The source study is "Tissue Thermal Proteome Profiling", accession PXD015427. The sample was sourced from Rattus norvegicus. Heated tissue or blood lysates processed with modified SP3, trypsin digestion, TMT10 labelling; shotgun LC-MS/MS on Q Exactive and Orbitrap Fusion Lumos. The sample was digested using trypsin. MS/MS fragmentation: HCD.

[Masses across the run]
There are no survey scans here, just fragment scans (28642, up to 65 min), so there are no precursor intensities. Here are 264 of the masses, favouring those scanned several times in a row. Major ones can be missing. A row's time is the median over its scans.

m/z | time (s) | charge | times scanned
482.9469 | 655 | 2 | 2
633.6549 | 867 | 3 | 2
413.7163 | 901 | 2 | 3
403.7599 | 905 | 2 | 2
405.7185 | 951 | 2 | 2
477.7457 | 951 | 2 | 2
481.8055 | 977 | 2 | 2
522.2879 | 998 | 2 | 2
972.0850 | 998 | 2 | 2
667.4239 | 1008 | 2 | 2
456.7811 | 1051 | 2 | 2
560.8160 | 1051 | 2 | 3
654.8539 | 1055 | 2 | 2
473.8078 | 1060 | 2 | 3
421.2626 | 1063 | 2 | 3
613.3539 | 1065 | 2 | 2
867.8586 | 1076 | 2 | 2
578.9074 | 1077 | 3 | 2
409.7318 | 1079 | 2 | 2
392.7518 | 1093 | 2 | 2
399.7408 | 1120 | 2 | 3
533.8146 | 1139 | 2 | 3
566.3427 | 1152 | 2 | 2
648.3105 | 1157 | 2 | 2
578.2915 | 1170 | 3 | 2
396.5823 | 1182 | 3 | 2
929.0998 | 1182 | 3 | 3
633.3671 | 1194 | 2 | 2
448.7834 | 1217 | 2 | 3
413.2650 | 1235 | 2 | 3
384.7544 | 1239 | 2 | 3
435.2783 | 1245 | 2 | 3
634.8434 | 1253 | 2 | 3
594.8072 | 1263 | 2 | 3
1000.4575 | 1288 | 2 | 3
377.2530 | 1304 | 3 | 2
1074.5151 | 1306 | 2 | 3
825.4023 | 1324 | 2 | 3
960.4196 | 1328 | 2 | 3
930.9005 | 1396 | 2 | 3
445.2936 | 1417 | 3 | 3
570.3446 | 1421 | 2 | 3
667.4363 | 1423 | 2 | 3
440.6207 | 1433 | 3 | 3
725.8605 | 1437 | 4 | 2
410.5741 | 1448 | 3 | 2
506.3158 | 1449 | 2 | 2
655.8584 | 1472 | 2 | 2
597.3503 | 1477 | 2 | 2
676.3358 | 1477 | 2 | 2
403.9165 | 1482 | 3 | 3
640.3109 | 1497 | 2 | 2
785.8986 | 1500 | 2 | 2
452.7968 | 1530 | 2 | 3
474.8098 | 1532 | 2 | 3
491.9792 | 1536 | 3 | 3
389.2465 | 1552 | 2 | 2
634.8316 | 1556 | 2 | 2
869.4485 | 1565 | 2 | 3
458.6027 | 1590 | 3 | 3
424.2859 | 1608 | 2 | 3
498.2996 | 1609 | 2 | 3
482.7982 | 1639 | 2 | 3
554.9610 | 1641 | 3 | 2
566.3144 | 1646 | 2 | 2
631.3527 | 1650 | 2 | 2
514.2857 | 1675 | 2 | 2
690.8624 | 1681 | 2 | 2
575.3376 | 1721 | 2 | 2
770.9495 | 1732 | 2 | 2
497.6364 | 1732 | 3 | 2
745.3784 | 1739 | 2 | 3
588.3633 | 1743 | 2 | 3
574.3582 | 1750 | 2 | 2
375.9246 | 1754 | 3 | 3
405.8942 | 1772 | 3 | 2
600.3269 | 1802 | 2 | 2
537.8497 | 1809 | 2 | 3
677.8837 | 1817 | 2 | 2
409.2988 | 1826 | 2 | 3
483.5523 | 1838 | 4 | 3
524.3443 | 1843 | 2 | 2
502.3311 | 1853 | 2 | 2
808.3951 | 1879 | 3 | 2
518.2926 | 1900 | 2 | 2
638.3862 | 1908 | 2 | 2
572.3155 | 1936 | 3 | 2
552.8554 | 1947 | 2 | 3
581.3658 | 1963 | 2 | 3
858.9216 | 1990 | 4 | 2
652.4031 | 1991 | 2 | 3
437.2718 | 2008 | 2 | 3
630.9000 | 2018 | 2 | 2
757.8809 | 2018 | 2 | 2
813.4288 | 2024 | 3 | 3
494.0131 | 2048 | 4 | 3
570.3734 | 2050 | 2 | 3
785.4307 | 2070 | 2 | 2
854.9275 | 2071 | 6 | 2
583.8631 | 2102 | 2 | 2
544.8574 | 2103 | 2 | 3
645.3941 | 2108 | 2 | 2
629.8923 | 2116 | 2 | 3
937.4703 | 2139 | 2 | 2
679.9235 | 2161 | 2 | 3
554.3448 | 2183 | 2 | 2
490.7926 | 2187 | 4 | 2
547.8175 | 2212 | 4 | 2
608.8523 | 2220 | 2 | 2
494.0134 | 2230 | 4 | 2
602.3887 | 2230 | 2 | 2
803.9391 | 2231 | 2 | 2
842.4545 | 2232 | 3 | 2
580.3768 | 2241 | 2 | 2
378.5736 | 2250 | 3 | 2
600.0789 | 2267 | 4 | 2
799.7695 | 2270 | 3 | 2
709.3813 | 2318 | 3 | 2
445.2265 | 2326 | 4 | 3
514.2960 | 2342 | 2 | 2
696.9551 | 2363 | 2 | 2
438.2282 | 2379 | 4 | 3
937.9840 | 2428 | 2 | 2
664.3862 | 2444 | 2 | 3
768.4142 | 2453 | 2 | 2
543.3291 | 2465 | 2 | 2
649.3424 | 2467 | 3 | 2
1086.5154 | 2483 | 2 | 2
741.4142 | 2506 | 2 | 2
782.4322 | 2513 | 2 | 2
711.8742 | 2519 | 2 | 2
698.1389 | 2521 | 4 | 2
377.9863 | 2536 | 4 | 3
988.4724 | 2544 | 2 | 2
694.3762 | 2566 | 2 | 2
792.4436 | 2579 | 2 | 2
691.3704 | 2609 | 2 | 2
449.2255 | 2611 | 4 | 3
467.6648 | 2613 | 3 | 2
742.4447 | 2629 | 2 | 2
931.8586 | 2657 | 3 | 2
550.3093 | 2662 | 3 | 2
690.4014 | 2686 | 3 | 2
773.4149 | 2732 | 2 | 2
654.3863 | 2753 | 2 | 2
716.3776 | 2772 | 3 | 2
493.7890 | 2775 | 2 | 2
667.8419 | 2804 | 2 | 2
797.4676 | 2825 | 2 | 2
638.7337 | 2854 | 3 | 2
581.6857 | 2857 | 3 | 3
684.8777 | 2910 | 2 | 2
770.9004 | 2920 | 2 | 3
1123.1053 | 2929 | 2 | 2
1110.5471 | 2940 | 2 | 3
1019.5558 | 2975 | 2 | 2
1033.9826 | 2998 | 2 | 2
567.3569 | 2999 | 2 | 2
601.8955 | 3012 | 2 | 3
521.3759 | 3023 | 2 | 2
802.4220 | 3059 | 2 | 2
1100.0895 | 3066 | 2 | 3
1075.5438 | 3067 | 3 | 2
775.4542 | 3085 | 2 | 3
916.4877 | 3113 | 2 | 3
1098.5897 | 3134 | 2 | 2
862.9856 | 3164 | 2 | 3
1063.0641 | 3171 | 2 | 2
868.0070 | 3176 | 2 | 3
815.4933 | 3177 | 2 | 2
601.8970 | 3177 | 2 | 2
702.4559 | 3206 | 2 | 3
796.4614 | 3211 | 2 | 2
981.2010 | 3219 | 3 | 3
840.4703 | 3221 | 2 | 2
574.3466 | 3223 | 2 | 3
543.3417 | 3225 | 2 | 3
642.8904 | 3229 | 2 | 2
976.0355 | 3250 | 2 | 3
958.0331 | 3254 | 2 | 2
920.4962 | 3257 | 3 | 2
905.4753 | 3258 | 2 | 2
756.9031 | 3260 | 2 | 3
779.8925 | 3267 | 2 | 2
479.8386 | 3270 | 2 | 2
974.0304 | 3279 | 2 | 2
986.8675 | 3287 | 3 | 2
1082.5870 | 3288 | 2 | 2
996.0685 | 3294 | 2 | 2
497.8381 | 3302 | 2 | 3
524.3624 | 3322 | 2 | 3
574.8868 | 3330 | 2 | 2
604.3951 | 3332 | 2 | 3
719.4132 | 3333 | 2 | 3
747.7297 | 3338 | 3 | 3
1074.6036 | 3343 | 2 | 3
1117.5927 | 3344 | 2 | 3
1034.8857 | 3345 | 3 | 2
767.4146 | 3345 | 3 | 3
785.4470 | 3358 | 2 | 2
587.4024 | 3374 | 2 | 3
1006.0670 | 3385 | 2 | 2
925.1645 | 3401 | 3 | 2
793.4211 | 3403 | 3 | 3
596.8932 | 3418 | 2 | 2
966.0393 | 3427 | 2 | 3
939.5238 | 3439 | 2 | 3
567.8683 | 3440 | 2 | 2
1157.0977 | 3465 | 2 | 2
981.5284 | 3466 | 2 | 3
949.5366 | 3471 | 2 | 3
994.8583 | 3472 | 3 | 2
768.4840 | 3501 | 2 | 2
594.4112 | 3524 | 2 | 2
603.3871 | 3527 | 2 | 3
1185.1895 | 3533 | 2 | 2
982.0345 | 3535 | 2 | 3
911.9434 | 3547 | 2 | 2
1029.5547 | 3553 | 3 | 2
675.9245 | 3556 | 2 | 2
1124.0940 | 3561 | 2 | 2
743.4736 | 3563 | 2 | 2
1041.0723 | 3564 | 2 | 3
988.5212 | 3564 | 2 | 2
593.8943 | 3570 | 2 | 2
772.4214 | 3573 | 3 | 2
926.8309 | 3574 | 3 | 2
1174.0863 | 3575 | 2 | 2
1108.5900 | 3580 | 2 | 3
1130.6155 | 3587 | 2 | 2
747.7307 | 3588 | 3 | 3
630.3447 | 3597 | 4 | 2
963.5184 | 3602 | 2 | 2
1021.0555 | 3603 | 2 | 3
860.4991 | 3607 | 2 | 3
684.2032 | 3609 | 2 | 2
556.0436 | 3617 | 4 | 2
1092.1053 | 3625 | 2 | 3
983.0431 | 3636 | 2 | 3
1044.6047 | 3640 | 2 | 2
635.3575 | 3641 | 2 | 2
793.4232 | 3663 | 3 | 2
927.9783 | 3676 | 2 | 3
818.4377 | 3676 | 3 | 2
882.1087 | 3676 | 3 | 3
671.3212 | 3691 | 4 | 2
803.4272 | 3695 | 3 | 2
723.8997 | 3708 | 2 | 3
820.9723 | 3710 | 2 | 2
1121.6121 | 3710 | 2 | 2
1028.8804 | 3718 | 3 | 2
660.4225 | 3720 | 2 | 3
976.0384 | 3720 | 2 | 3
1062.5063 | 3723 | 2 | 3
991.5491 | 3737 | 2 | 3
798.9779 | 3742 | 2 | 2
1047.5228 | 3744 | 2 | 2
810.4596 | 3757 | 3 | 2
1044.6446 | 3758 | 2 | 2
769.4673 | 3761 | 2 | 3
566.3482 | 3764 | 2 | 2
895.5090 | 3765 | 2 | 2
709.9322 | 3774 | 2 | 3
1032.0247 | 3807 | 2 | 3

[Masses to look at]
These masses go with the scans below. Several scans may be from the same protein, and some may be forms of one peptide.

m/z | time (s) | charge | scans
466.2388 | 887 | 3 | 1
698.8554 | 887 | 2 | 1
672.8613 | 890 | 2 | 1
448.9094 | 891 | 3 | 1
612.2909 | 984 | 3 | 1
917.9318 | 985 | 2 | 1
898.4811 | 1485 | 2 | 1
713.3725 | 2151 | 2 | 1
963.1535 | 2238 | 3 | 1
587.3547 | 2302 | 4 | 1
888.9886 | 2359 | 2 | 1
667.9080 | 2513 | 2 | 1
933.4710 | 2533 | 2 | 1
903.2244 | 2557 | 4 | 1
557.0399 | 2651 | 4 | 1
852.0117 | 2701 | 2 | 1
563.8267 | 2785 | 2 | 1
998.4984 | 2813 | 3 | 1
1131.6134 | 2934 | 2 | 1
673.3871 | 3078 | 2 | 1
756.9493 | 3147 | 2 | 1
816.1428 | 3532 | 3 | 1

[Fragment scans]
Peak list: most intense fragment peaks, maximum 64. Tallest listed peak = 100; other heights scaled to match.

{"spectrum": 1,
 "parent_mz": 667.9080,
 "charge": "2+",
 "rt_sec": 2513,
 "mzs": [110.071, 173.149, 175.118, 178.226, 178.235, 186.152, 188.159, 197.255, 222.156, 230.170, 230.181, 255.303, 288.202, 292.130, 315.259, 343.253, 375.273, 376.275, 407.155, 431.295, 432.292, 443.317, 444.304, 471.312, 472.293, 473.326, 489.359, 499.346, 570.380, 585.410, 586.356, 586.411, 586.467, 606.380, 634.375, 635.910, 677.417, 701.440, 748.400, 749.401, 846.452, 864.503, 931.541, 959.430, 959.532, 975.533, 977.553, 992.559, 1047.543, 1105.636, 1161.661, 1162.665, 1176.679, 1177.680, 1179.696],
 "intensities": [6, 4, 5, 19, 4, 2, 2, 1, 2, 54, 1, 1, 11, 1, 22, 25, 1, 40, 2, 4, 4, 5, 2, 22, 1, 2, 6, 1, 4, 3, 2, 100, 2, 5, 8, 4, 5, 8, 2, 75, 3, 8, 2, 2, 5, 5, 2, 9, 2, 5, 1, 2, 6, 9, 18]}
ID: (+229.16)-IQYDPIK(+229.16)
Posterior probability: 0.99
Competing matches: none
Labelled peaks:
230.170 → intact tag
292.130 → int(QY)
315.259 → a1
343.253 → b1
376.275 → y1
407.155 → int(QYD)
443.317 → a2
471.312 → b2
489.359 → y2
586.411 → y3
606.380 → a3
634.375 → b3
701.440 → y4
749.401 → b4
846.452 → b5
864.503 → y5
931.541 → a6
959.532 → b6
975.533 → y6-NH3
992.559 → y6

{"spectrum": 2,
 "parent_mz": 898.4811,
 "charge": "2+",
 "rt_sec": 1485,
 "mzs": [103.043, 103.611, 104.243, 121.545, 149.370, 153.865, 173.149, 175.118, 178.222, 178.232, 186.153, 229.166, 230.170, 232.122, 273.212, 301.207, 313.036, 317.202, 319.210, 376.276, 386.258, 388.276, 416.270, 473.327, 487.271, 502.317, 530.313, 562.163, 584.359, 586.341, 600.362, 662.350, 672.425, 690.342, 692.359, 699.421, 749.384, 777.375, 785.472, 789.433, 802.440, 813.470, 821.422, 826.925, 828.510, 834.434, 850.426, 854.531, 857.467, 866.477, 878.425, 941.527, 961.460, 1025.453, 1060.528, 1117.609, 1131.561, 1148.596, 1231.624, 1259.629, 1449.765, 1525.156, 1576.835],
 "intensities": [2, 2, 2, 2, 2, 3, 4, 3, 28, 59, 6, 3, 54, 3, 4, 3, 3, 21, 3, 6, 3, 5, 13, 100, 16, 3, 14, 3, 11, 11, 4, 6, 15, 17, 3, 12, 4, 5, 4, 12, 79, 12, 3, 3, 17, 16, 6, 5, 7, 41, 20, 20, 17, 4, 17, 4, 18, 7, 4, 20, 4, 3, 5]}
ID: (+229.16)-SVNC(+57.02)STM(+15.99)VAQPK(+229.16)
Posterior probability: 0.90
Competing matches: none
Labelled peaks:
230.170 → intact tag
317.202 → b1
376.276 → y1
388.276 → a2
416.270 → b2
473.327 → y2
502.317 → a3
530.313 → b3
584.359 → y3-NH3
662.350 → a4
672.425 → y4
690.342 → b4
749.384 → a5
777.375 → b5
850.426 → a6
854.531 → y6-CH4SO
866.477 → prec-CH4SO^2
878.425 → b6
961.460 → b7-CH4SO
1025.453 → b7
1060.528 → b8-CH4SO
1131.561 → b9-CH4SO
1259.629 → b10-CH4SO

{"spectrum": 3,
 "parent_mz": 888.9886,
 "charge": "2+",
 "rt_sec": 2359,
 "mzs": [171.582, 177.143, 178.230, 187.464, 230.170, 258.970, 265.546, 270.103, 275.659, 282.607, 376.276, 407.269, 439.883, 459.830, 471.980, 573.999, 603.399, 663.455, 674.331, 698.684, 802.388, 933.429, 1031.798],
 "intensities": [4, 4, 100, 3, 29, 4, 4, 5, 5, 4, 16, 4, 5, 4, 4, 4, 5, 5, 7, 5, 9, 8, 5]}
ID: (+229.16)-DGTGNQMLQNIK(+229.16)
Posterior probability: 0.90
Competing matches: none
Labelled peaks:
230.170 → intact tag
376.276 → y1
603.399 → y3
674.331 → b5
802.388 → b6
933.429 → b7

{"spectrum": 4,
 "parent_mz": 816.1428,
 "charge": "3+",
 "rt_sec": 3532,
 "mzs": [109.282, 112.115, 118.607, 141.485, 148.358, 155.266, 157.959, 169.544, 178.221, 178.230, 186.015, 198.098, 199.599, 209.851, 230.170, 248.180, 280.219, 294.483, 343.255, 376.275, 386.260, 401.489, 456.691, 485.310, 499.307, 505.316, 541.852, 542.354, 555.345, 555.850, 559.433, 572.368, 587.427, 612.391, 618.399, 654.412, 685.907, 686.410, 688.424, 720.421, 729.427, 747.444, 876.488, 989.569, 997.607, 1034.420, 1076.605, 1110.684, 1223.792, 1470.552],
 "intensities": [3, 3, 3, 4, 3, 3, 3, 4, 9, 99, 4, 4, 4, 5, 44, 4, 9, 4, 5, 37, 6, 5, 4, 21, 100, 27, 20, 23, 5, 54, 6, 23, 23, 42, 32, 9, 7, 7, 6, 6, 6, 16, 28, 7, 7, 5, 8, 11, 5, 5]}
ID: (+229.16)-K(+229.16)PSPEILM(+15.99)SLEELEK(+229.16)
Posterior probability: 0.99
Competing matches: none
Labelled peaks:
230.170 → intact tag
376.275 → y1
386.260 → b3^2
499.307 → b5^2
505.316 → y2
555.850 → b6^2
559.433 → a1
587.427 → b1
612.391 → b7^2
618.399 → y3
685.907 → b8^2
686.410 → b8^2 iso1
720.421 → b9-H2O^2
729.427 → b9^2
747.444 → y4
876.488 → y5
989.569 → y6
997.607 → b5
1076.605 → y7
1110.684 → b6

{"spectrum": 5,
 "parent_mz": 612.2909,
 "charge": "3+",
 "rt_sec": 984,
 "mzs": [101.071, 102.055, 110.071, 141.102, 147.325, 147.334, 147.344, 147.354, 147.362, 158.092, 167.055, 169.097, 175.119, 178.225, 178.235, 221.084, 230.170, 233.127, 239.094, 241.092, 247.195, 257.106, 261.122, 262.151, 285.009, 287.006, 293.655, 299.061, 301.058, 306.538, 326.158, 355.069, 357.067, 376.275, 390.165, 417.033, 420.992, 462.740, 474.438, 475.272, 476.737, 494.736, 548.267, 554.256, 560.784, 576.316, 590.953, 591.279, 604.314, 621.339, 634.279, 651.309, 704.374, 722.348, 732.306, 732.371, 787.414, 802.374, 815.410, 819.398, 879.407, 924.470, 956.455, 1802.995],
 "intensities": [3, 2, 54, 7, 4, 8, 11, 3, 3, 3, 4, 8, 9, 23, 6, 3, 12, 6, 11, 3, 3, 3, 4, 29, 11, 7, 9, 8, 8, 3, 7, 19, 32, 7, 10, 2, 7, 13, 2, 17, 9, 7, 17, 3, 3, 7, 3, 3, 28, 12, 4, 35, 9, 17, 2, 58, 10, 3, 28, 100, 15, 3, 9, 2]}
ID: (+229.16)-SGTEQM(+15.99)HPAPYESR
Posterior probability: 0.99
Competing matches: none
Labelled peaks:
101.071 → immonium Q
102.055 → immonium E
110.071 → immonium H
141.102 → int(PA-CO)
158.092 → y1-NH3
169.097 → int(PA)
175.119 → y1
230.170 → intact tag
233.127 → int(PY-CO)
261.122 → int(PY)
262.151 → y2
326.158 → y5^2
390.165 → int(PYE)
475.272 → b3
554.256 → y4
576.316 → a4
590.953 → prec-CH4SO^3
604.314 → b4
634.279 → y5-NH3
651.309 → y5
704.374 → a5
722.348 → y6
732.371 → b5
802.374 → y7-NH3
815.410 → b6-CH4SO
819.398 → y7
879.407 → b6
956.455 → y8

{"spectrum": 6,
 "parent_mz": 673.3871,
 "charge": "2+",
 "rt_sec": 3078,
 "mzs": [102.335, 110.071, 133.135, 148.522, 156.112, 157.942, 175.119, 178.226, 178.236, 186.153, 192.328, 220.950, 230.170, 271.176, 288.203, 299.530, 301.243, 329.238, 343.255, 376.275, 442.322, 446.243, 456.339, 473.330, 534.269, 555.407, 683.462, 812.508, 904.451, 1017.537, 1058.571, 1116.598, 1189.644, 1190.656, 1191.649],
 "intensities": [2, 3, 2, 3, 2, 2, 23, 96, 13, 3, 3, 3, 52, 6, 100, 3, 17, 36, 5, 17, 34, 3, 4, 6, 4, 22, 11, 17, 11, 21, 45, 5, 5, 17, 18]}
ID: (+229.16)-VLIQEMDLR
Posterior probability: 0.99
Competing matches: none
Labelled peaks:
175.119 → y1
230.170 → intact tag
271.176 → y2-NH3
288.203 → y2
301.243 → a1
329.238 → b1
442.322 → b2
534.269 → y4
555.407 → b3
683.462 → b4
812.508 → b5
904.451 → y7
1017.537 → y8
1058.571 → b7

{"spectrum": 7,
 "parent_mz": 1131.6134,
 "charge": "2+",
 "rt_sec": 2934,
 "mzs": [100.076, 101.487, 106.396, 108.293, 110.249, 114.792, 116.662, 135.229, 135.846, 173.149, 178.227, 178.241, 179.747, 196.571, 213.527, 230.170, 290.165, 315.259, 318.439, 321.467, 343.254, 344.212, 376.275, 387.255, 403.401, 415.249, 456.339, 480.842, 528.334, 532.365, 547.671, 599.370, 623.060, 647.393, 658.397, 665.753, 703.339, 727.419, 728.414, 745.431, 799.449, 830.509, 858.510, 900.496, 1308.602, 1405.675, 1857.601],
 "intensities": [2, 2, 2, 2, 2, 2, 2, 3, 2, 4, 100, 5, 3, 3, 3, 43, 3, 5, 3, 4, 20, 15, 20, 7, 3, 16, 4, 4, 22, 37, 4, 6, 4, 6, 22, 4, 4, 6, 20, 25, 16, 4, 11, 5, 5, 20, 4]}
ID: (+229.16)-NALAEATVQAAGM(+15.99)AADGVK(+229.16)
Posterior probability: 0.99
Competing matches: none
Labelled peaks:
230.170 → intact tag
344.212 → b1
376.275 → y1
387.255 → a2
415.249 → b2
528.334 → b3
532.365 → y3
599.370 → b4
647.393 → y4
728.414 → b5
799.449 → b6
900.496 → b7

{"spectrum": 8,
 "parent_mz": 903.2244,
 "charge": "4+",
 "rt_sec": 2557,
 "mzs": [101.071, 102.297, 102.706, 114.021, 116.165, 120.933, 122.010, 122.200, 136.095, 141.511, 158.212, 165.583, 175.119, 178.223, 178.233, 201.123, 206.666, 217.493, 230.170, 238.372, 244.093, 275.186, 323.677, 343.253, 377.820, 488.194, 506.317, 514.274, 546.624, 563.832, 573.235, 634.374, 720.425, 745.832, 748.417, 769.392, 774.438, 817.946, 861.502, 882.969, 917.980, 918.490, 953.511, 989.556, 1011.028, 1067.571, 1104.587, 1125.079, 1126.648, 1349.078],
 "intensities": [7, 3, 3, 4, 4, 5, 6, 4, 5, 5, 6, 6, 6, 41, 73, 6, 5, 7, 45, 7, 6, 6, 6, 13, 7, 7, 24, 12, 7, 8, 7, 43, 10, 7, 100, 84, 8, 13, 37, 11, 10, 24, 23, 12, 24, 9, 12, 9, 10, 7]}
ID: (+229.16)-IYQNIQDGSLDLN(+0.98)AAESGVQHK(+229.16)PSAPQGGR
Posterior probability: 0.90
Competing matches: none
Labelled peaks:
101.071 → immonium Q
175.119 → y1
201.123 → int(SL)
230.170 → intact tag
244.093 → int(QD)
343.253 → b1
506.317 → b2
514.274 → y5
563.832 → y9^2
634.374 → b3
720.425 → a4
748.417 → b4
769.392 → y8
774.438 → y13^2
817.946 → y14^2
861.502 → b5
917.980 → y16^2
953.511 → y17^2
989.556 → b6
1011.028 → y18^2
1067.571 → y19^2
1104.587 → b7
1125.079 → y20^2
1126.648 → y9

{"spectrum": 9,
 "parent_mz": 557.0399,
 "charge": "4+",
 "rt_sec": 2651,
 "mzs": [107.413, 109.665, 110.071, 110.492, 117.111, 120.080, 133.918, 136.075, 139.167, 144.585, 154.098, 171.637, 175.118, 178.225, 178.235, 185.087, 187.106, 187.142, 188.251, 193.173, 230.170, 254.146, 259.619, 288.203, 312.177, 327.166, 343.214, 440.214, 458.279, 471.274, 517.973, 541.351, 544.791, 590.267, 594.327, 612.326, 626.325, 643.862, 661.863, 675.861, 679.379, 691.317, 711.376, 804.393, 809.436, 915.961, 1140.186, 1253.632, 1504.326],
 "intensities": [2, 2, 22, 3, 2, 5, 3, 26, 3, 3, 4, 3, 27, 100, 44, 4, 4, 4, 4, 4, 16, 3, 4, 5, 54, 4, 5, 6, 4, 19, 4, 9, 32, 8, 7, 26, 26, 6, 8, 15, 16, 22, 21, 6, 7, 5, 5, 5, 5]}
ID: (+229.16)-VEVRPMM(+15.99)YVALTYDHR
Posterior probability: 0.90
Competing matches: (+229.16)-VEVRPM(+15.99)MYVALTYDHR [0.05]
These differ only in where the modification sits.
Labelled peaks (best match):
110.071 → immonium H
136.075 → immonium Y
175.118 → y1
230.170 → intact tag
312.177 → y2
458.279 → b2
471.274 → b6^2
544.791 → b7^2
590.267 → y4
626.325 → b8^2
675.861 → b9^2
691.317 → y5
711.376 → b10^2
804.393 → y6
809.436 → b12-H2O^2

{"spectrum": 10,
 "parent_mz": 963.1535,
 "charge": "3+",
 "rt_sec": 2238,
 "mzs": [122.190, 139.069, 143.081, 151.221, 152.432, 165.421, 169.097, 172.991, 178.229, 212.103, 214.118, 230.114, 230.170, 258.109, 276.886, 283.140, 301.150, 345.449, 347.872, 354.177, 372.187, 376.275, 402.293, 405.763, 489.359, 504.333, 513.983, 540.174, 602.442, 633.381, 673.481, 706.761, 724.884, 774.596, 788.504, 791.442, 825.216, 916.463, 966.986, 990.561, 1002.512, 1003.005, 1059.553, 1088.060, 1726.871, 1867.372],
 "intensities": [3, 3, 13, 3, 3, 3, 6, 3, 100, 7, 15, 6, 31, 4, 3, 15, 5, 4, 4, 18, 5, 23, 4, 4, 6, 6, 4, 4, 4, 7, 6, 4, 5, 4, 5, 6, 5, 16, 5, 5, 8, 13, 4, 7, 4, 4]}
ID: AAAASAAEAGIATPGTEGERDSDDALLK(+229.16)
Posterior probability: 0.85
Competing matches: AAASAAAEAGIATPGTEGERDSDDALLK(+229.16) [0.05]
These differ by one swap of neighbours.
Labelled peaks (best match):
143.081 → b2
212.103 → int(AAS-H2O)
214.118 → b3
230.114 → int(AAS)
230.170 → intact tag
258.109 → int(EAG)
301.150 → int(AAAS)
354.177 → b5-H2O
372.187 → b5
376.275 → y1
489.359 → y2
602.442 → y3
673.481 → y4
788.504 → y5
916.463 → y15^2
966.986 → y16^2
990.561 → y7
1002.512 → y17^2
1003.005 → y17^2 iso1

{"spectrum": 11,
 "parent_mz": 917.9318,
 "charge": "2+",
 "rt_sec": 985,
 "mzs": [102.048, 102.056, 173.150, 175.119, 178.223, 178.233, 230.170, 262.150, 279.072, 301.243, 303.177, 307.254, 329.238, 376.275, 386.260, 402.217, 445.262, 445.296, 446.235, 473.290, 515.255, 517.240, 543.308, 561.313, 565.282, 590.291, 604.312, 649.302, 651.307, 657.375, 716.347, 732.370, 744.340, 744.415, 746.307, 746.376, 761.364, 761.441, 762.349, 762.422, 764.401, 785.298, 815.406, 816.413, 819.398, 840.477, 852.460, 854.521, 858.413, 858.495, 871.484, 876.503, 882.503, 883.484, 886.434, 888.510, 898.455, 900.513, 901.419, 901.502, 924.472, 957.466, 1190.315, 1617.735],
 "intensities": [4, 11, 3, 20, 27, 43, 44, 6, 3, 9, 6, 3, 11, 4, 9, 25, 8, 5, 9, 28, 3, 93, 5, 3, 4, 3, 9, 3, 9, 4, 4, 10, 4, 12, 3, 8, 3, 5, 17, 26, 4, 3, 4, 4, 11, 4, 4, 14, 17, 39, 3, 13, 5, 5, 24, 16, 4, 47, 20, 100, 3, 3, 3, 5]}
The same neutral mass as scan 5, at another charge and at about the same time. Recurring here: that scan's b4, b5, y1, y2, y5 and y7.
ID: (+229.16)-SGTEQM(+15.99)HPAPYESR
Posterior probability: 0.90
Competing matches: none
Labelled peaks:
102.056 → immonium E
175.119 → y1
230.170 → intact tag
262.150 → y2
604.312 → b4
651.307 → y5
732.370 → b5
815.406 → b6-CH4SO
816.413 → b6-CH4SO iso1
819.398 → y7

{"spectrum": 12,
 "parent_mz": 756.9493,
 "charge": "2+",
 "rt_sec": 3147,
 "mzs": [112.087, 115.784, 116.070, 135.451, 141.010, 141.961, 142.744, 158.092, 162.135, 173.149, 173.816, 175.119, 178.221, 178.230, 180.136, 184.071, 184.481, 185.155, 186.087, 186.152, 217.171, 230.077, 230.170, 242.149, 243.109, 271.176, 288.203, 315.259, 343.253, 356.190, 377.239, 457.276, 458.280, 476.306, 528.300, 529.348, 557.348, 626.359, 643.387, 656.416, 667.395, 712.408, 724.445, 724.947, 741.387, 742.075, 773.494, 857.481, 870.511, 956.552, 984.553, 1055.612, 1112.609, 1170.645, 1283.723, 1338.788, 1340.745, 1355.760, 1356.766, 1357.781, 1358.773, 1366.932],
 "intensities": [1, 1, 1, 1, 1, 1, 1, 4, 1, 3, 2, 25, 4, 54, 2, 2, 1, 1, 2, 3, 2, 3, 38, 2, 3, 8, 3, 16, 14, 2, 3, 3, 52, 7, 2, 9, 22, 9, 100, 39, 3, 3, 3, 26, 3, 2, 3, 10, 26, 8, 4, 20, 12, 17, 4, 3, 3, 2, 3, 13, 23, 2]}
ID: (+229.16)-IDVVVN(+0.98)NAGILR
Posterior probability: 0.99
Competing matches: none
Labelled peaks:
112.087 → immonium R-NH3
158.092 → y1-NH3
175.119 → y1
186.087 → int(NA)
230.077 → int(N(+0.98)N)
230.170 → intact tag
242.149 → int(AGI)
243.109 → int(NAG)
271.176 → y2-NH3
288.203 → y2
315.259 → a1
343.253 → b1
356.190 → int(NAGI)
458.280 → b2
529.348 → y5
557.348 → b3
626.359 → y6-NH3
643.387 → y6
656.416 → b4
741.387 → y7-NH3
857.481 → y8
870.511 → b6
956.552 → y9
984.553 → b7
1112.609 → b9
1170.645 → y11
1338.788 → b11

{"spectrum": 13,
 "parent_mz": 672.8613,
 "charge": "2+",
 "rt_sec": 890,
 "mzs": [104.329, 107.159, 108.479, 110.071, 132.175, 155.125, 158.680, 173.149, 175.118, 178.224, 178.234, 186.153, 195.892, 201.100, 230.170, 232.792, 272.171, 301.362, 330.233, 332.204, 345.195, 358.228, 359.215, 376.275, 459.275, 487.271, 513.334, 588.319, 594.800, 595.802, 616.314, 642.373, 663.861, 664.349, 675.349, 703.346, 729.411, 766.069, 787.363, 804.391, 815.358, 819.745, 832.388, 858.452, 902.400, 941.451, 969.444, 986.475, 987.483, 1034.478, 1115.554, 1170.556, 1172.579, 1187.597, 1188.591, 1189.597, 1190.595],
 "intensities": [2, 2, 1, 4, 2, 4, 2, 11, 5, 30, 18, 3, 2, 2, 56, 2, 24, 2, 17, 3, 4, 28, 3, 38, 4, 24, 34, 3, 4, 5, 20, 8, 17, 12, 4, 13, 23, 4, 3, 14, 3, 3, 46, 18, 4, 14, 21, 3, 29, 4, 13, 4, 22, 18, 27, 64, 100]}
ID: (+229.16)-QEESEHK(+229.16)
Posterior probability: 0.99
Competing matches: none
Labelled peaks:
110.071 → immonium H
230.170 → intact tag
330.233 → a1
358.228 → b1
376.275 → y1
459.275 → a2
487.271 → b2
513.334 → y2
588.319 → a3
616.314 → b3
642.373 → y3
663.861 → prec-H2O^2
664.349 → prec-NH3^2
675.349 → a4
703.346 → b4
729.411 → y4
804.391 → a5
815.358 → b5-NH3
832.388 → b5
858.452 → y5
941.451 → a6
969.444 → b6

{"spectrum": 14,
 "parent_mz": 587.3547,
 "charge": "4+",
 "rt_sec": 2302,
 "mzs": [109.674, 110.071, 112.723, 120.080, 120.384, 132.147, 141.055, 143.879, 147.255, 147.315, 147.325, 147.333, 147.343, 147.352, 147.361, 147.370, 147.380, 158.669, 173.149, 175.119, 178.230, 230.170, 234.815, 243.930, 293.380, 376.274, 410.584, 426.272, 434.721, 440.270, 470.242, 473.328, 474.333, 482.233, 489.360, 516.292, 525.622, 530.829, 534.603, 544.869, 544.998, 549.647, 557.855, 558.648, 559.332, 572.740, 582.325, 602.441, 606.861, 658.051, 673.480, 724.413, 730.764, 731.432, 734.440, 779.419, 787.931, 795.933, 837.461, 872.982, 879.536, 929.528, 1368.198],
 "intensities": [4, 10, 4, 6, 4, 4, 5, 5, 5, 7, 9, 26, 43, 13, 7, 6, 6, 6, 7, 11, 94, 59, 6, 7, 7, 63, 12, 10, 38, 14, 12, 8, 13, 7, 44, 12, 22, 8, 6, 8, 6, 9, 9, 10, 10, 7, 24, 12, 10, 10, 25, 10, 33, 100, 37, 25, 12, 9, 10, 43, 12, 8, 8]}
ID: (+229.16)-K(+229.16)YEPPRSEEVAILK(+229.16)
Posterior probability: 0.99
Competing matches: none
Labelled peaks:
230.170 → intact tag
376.274 → y1
410.584 → b6^3
440.270 → b3^2
489.360 → y2
525.622 → b9^3
558.648 → b10^3
559.332 → y8^2
582.325 → b11^3
602.441 → y3
606.861 → b6-NH3^2
673.480 → y4
734.440 → y11^2
779.419 → b9-NH3^2
787.931 → b9^2
837.461 → b10^2
872.982 → b11^2
879.536 → b3
929.528 → b12^2

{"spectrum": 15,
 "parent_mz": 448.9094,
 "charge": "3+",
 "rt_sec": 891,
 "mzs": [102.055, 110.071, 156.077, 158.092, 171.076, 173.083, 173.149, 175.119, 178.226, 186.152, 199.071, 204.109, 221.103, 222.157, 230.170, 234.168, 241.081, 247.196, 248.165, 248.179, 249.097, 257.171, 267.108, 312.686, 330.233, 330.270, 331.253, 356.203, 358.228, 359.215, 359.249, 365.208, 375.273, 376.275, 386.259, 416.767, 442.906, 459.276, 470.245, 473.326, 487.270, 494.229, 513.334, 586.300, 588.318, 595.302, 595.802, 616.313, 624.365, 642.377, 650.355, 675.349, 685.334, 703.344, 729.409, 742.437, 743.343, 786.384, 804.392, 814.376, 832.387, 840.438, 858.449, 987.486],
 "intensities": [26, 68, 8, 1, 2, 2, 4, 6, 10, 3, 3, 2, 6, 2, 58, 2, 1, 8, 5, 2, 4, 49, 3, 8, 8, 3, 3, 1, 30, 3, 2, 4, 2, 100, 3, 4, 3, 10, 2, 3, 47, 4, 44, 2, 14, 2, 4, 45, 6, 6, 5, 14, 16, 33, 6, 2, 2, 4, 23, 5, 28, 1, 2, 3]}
Same neutral mass as scan 13, in a different charge state and at about the same time. The peaks in common include that scan's b3, b4, b5, y1, y2, y3, y4 and y5.
ID: (+229.16)-QEESEHK(+229.16)
Posterior probability: 0.99
Competing matches: none
Labelled peaks:
102.055 → immonium E
110.071 → immonium H
230.170 → intact tag
249.097 → int(EH-H2O)
257.171 → y2^2
267.108 → int(EH)
312.686 → y3-H2O^2
330.233 → a1
356.203 → y4-H2O^2
358.228 → b1
359.249 → y1-NH3
365.208 → y4^2
376.275 → y1
442.906 → prec-H2O^3
459.276 → a2
470.245 → b2-NH3
487.270 → b2
513.334 → y2
588.318 → a3
616.313 → b3
624.365 → y3-H2O
642.377 → y3
675.349 → a4
685.334 → b4-H2O
703.344 → b4
729.409 → y4
804.392 → a5
814.376 → b5-H2O
832.387 → b5
840.438 → y5-H2O
858.449 → y5
987.486 → y6

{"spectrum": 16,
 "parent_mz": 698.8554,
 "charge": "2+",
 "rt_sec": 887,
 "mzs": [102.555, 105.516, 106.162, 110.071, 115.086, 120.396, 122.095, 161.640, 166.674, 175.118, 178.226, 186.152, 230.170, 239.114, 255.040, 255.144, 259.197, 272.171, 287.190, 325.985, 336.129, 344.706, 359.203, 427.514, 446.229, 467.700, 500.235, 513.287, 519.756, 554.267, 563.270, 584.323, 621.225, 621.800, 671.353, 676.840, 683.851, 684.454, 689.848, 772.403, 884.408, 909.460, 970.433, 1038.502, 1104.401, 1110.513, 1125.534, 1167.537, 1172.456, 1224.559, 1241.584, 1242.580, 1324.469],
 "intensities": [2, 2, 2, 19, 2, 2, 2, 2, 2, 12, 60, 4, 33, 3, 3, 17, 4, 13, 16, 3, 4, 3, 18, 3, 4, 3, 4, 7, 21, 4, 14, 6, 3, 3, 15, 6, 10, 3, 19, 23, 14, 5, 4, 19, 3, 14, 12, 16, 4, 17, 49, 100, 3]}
ID: (+229.16)-GPEASTHESPR
Posterior probability: 0.99
Competing matches: none
Labelled peaks:
110.071 → immonium H
175.118 → y1
230.170 → intact tag
239.114 → int(TH)
255.144 → y2-NH3
259.197 → a1
272.171 → y2
287.190 → b1
359.203 → y3
446.229 → b7-H2O^2
513.287 → b3
519.756 → b8^2
554.267 → b9-H2O^2
563.270 → b9^2
584.323 → b4
671.353 → b5
689.848 → prec-H2O^2
772.403 → b6
909.460 → b7
1038.502 → b8
1110.513 → y10
1125.534 → b9

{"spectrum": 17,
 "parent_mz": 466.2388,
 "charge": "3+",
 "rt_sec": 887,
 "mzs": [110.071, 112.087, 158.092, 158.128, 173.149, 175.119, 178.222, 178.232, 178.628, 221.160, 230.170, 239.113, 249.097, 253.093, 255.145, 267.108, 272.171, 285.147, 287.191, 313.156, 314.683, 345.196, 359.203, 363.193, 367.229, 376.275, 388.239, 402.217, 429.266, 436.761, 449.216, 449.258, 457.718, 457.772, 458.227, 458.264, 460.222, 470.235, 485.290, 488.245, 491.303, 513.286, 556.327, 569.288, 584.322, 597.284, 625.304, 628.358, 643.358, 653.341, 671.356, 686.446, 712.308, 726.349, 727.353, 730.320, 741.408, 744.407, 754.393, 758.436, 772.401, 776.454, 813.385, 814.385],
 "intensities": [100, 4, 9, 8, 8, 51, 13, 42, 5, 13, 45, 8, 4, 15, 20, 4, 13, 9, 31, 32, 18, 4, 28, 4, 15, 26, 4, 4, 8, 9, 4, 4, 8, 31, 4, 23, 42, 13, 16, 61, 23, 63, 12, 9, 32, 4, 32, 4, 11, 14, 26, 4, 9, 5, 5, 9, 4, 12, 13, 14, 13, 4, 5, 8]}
The same neutral mass as scan 16, at another charge and at about the same time. Shared peaks include scan 16's b1, b3, b4, b5, b6, y1, y2 and y3.
ID: (+229.16)-GPEASTHESPR
Posterior probability: 0.99
Competing matches: none
Labelled peaks:
110.071 → immonium H
112.087 → immonium R-NH3
158.092 → y1-NH3
175.119 → y1
230.170 → intact tag
239.113 → int(TH)
249.097 → int(HE-H2O)
255.145 → y2-NH3
267.108 → int(HE)
272.171 → y2
287.191 → b1
313.156 → y5^2
359.203 → y3
470.235 → y4-H2O
485.290 → a3
488.245 → y4
513.286 → b3
556.327 → a4
584.322 → b4
625.304 → y5
643.358 → a5
653.341 → b5-H2O
671.356 → b5
726.349 → y6
744.407 → a6
754.393 → b6-H2O
772.401 → b6
813.385 → y7

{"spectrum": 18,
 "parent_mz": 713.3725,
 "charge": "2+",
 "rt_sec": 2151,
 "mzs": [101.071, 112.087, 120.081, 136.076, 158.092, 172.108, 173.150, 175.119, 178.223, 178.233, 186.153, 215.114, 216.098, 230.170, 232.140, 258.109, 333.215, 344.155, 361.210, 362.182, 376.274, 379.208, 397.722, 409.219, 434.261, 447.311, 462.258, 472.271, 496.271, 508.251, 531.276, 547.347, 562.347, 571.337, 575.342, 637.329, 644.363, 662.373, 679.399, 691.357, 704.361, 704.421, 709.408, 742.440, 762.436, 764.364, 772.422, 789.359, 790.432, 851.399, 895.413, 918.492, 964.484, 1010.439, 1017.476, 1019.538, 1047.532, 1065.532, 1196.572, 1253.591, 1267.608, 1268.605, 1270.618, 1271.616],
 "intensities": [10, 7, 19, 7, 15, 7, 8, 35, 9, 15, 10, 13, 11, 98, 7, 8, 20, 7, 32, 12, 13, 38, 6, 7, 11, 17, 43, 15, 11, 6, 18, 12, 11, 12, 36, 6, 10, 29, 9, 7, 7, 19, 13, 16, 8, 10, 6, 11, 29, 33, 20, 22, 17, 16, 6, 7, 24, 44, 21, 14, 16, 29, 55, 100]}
ID: (+229.16)-MTISQQEFGR
Posterior probability: 0.99
Competing matches: none
Labelled peaks:
101.071 → immonium Q
112.087 → immonium R-NH3
120.081 → immonium F
158.092 → y1-NH3
175.119 → y1
215.114 → y2-NH3
216.098 → int(SQ)
230.170 → intact tag
232.140 → y2
258.109 → int(QE)
333.215 → a1
344.155 → int(SQQ)
361.210 → b1
362.182 → y3-NH3
379.208 → y3
434.261 → a2
462.258 → b2
508.251 → y4
547.347 → a3
575.342 → b3
644.363 → b4-H2O
662.373 → b4
704.361 → prec-H2O^2
762.436 → a5
764.364 → y6
772.422 → b5-H2O
790.432 → b5
851.399 → y7
918.492 → b6
964.484 → y8
1019.538 → a7
1047.532 → b7
1065.532 → y9

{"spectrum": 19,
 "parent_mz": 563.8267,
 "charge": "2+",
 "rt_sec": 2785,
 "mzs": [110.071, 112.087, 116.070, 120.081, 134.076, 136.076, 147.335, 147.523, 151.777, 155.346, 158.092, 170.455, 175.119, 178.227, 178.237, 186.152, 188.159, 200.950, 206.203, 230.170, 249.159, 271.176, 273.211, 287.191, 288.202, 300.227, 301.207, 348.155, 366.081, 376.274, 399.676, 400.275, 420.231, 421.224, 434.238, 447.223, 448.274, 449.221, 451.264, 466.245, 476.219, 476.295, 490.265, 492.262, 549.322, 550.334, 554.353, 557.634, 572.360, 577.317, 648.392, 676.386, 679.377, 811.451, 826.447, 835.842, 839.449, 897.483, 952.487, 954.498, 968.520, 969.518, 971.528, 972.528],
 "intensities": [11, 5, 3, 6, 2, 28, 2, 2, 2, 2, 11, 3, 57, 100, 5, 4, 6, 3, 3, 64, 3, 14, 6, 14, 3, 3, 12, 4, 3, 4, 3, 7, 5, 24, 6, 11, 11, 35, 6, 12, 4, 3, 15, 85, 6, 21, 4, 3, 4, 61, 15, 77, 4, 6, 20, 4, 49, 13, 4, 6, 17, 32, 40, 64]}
ID: (+229.16)-AFEVYIR
Posterior probability: 0.99
Competing matches: none
Labelled peaks:
112.087 → immonium R-NH3
120.081 → immonium F
136.076 → immonium Y
158.092 → y1-NH3
175.119 → y1
230.170 → intact tag
271.176 → y2-NH3
273.211 → a1
288.202 → y2
301.207 → b1
434.238 → y3-NH3
448.274 → b2
451.264 → y3
549.322 → a3
550.334 → y4
577.317 → b3
648.392 → a4
676.386 → b4
679.377 → y5
811.451 → a5
826.447 → y6
839.449 → b5

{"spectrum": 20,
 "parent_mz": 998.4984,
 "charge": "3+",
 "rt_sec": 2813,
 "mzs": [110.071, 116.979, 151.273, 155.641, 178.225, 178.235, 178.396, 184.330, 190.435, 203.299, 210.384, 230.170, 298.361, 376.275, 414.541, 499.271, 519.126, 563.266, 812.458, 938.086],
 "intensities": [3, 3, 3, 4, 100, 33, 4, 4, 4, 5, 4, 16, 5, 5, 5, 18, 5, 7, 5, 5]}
ID: unassigned

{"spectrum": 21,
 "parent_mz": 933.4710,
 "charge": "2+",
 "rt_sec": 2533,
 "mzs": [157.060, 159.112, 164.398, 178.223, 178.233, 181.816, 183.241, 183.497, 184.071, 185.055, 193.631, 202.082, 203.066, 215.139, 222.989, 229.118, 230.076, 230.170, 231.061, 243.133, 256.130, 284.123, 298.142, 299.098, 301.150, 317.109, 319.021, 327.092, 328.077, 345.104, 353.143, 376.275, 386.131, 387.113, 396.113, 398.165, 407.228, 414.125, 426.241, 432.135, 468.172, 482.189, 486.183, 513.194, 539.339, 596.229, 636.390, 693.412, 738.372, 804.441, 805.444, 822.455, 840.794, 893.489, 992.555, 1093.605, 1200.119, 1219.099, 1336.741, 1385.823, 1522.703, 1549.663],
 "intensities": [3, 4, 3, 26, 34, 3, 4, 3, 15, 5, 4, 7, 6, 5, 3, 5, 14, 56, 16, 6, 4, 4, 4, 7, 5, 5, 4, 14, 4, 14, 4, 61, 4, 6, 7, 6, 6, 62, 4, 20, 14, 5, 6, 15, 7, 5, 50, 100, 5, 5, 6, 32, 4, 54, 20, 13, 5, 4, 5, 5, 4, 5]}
ID: DDNSVELTVAEGPYK(+229.16)
Posterior probability: 0.99
Competing matches: none
Labelled peaks:
184.071 → int(NS-H2O)
202.082 → int(NS)
203.066 → a2
215.139 → int(LT)
229.118 → int(VE)
230.076 → int(DN)
230.170 → intact tag
231.061 → b2
243.133 → int(EL)
284.123 → int(EGP)
301.150 → int(NSV)
317.109 → a3
327.092 → b3-H2O
328.077 → b3-NH3
345.104 → b3
376.275 → y1
414.125 → b4-H2O
432.135 → b4
513.194 → b5-H2O
539.339 → y2
636.390 → y3
693.412 → y4
804.441 → y5-H2O
822.455 → y5
893.489 → y6
992.555 → y7
1093.605 → y8

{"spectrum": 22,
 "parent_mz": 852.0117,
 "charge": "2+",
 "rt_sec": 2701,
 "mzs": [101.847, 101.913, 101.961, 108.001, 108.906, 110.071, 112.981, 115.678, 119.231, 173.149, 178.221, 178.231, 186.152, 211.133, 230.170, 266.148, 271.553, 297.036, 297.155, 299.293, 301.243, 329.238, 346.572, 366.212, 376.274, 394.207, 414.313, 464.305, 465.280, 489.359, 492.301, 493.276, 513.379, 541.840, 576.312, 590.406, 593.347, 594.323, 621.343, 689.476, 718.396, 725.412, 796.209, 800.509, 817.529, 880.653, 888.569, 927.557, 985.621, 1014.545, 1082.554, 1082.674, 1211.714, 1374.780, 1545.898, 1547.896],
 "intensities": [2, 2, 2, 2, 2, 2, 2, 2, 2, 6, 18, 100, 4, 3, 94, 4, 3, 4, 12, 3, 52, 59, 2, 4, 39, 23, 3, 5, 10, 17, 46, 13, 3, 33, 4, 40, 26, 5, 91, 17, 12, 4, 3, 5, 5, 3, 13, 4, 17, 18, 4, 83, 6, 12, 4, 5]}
ID: (+229.16)-VYEPPAQVTLK(+229.16)
Posterior probability: 0.99
Competing matches: none
Labelled peaks:
230.170 → intact tag
266.148 → int(PPA)
297.155 → int(PAQ)
301.243 → a1
329.238 → b1
376.274 → y1
394.207 → int(PPAQ)
464.305 → a2
489.359 → y2
492.301 → b2
493.276 → int(PPAQV)
541.840 → y8^2
590.406 → y3
593.347 → a3
594.323 → int(PPAQVT)
621.343 → b3
689.476 → y4
718.396 → b4
800.509 → y5-NH3
817.529 → y5
888.569 → y6
985.621 → y7
1014.545 → b7
1082.674 → y8
1211.714 → y9
1374.780 → y10

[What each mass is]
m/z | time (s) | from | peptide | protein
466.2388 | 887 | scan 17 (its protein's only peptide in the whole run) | (+229.16)-GPEASTHESPR | Ncapd2 (rests on one peptide)
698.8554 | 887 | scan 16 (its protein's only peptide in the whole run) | (+229.16)-GPEASTHESPR | Ncapd2 (rests on one peptide)
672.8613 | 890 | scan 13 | (+229.16)-QEESEHK(+229.16) | Oga
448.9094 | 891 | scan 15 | (+229.16)-QEESEHK(+229.16) | Oga
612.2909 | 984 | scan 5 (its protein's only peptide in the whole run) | (+229.16)-SGTEQM(+15.99)HPAPYESR | Reps2 (rests on one peptide)
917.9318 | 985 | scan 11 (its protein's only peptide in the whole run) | (+229.16)-SGTEQM(+15.99)HPAPYESR | Reps2 (rests on one peptide)
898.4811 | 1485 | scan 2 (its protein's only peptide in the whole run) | (+229.16)-SVNC(+57.02)STM(+15.99)VAQPK(+229.16) | Septin7 (rests on one peptide)
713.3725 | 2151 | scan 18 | (+229.16)-MTISQQEFGR | Psmd4
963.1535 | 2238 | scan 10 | AAAASAAEAGIATPGTEGERDSDDALLK(+229.16) | Psmd4
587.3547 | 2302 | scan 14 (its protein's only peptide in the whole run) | (+229.16)-K(+229.16)YEPPRSEEVAILK(+229.16) | Ccnh (rests on one peptide)
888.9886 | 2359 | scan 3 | (+229.16)-DGTGNQMLQNIK(+229.16) | a variant or close relative of Vps13a
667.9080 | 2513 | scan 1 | (+229.16)-IQYDPIK(+229.16) | Vps13a
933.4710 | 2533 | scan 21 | DDNSVELTVAEGPYK(+229.16) | Ganab
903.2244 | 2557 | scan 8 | (+229.16)-IYQNIQDGSLDLN(+0.98)AAESGVQHK(+229.16)PSAPQGGR | Rab14
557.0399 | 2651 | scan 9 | (+229.16)-VEVRPMM(+15.99)YVALTYDHR (site uncertain) | Dlst
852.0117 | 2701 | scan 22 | (+229.16)-VYEPPAQVTLK(+229.16) | Icam2
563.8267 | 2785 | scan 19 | (+229.16)-AFEVYIR | Icam2
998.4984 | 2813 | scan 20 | unknown | -
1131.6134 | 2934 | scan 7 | (+229.16)-NALAEATVQAAGM(+15.99)AADGVK(+229.16) | Vps13a
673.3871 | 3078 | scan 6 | (+229.16)-VLIQEMDLR | Vps13a
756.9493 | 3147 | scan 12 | (+229.16)-IDVVVN(+0.98)NAGILR | Hsd17b4
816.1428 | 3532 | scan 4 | (+229.16)-K(+229.16)PSPEILM(+15.99)SLEELEK(+229.16) | Vps13a

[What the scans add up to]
- Scans 1, 3, 4, 6 and 7: 5 peptides of Vacuolar protein sorting 13 homolog A (Vps13a, A0A8I6A4A2) or of its close relatives.
- Scans 10 and 18: 2 peptides of 26S proteasome non-ATPase regulatory subunit 4 (Psmd4, A6K2U1). These scans cover residues 238-275 of its 380 residues.
- Scans 19 and 22: 2 peptides of Intercellular adhesion molecule 2 (Icam2, F7F7V6). These scans cover residues 26-32 and 110-120 of its 277 residues.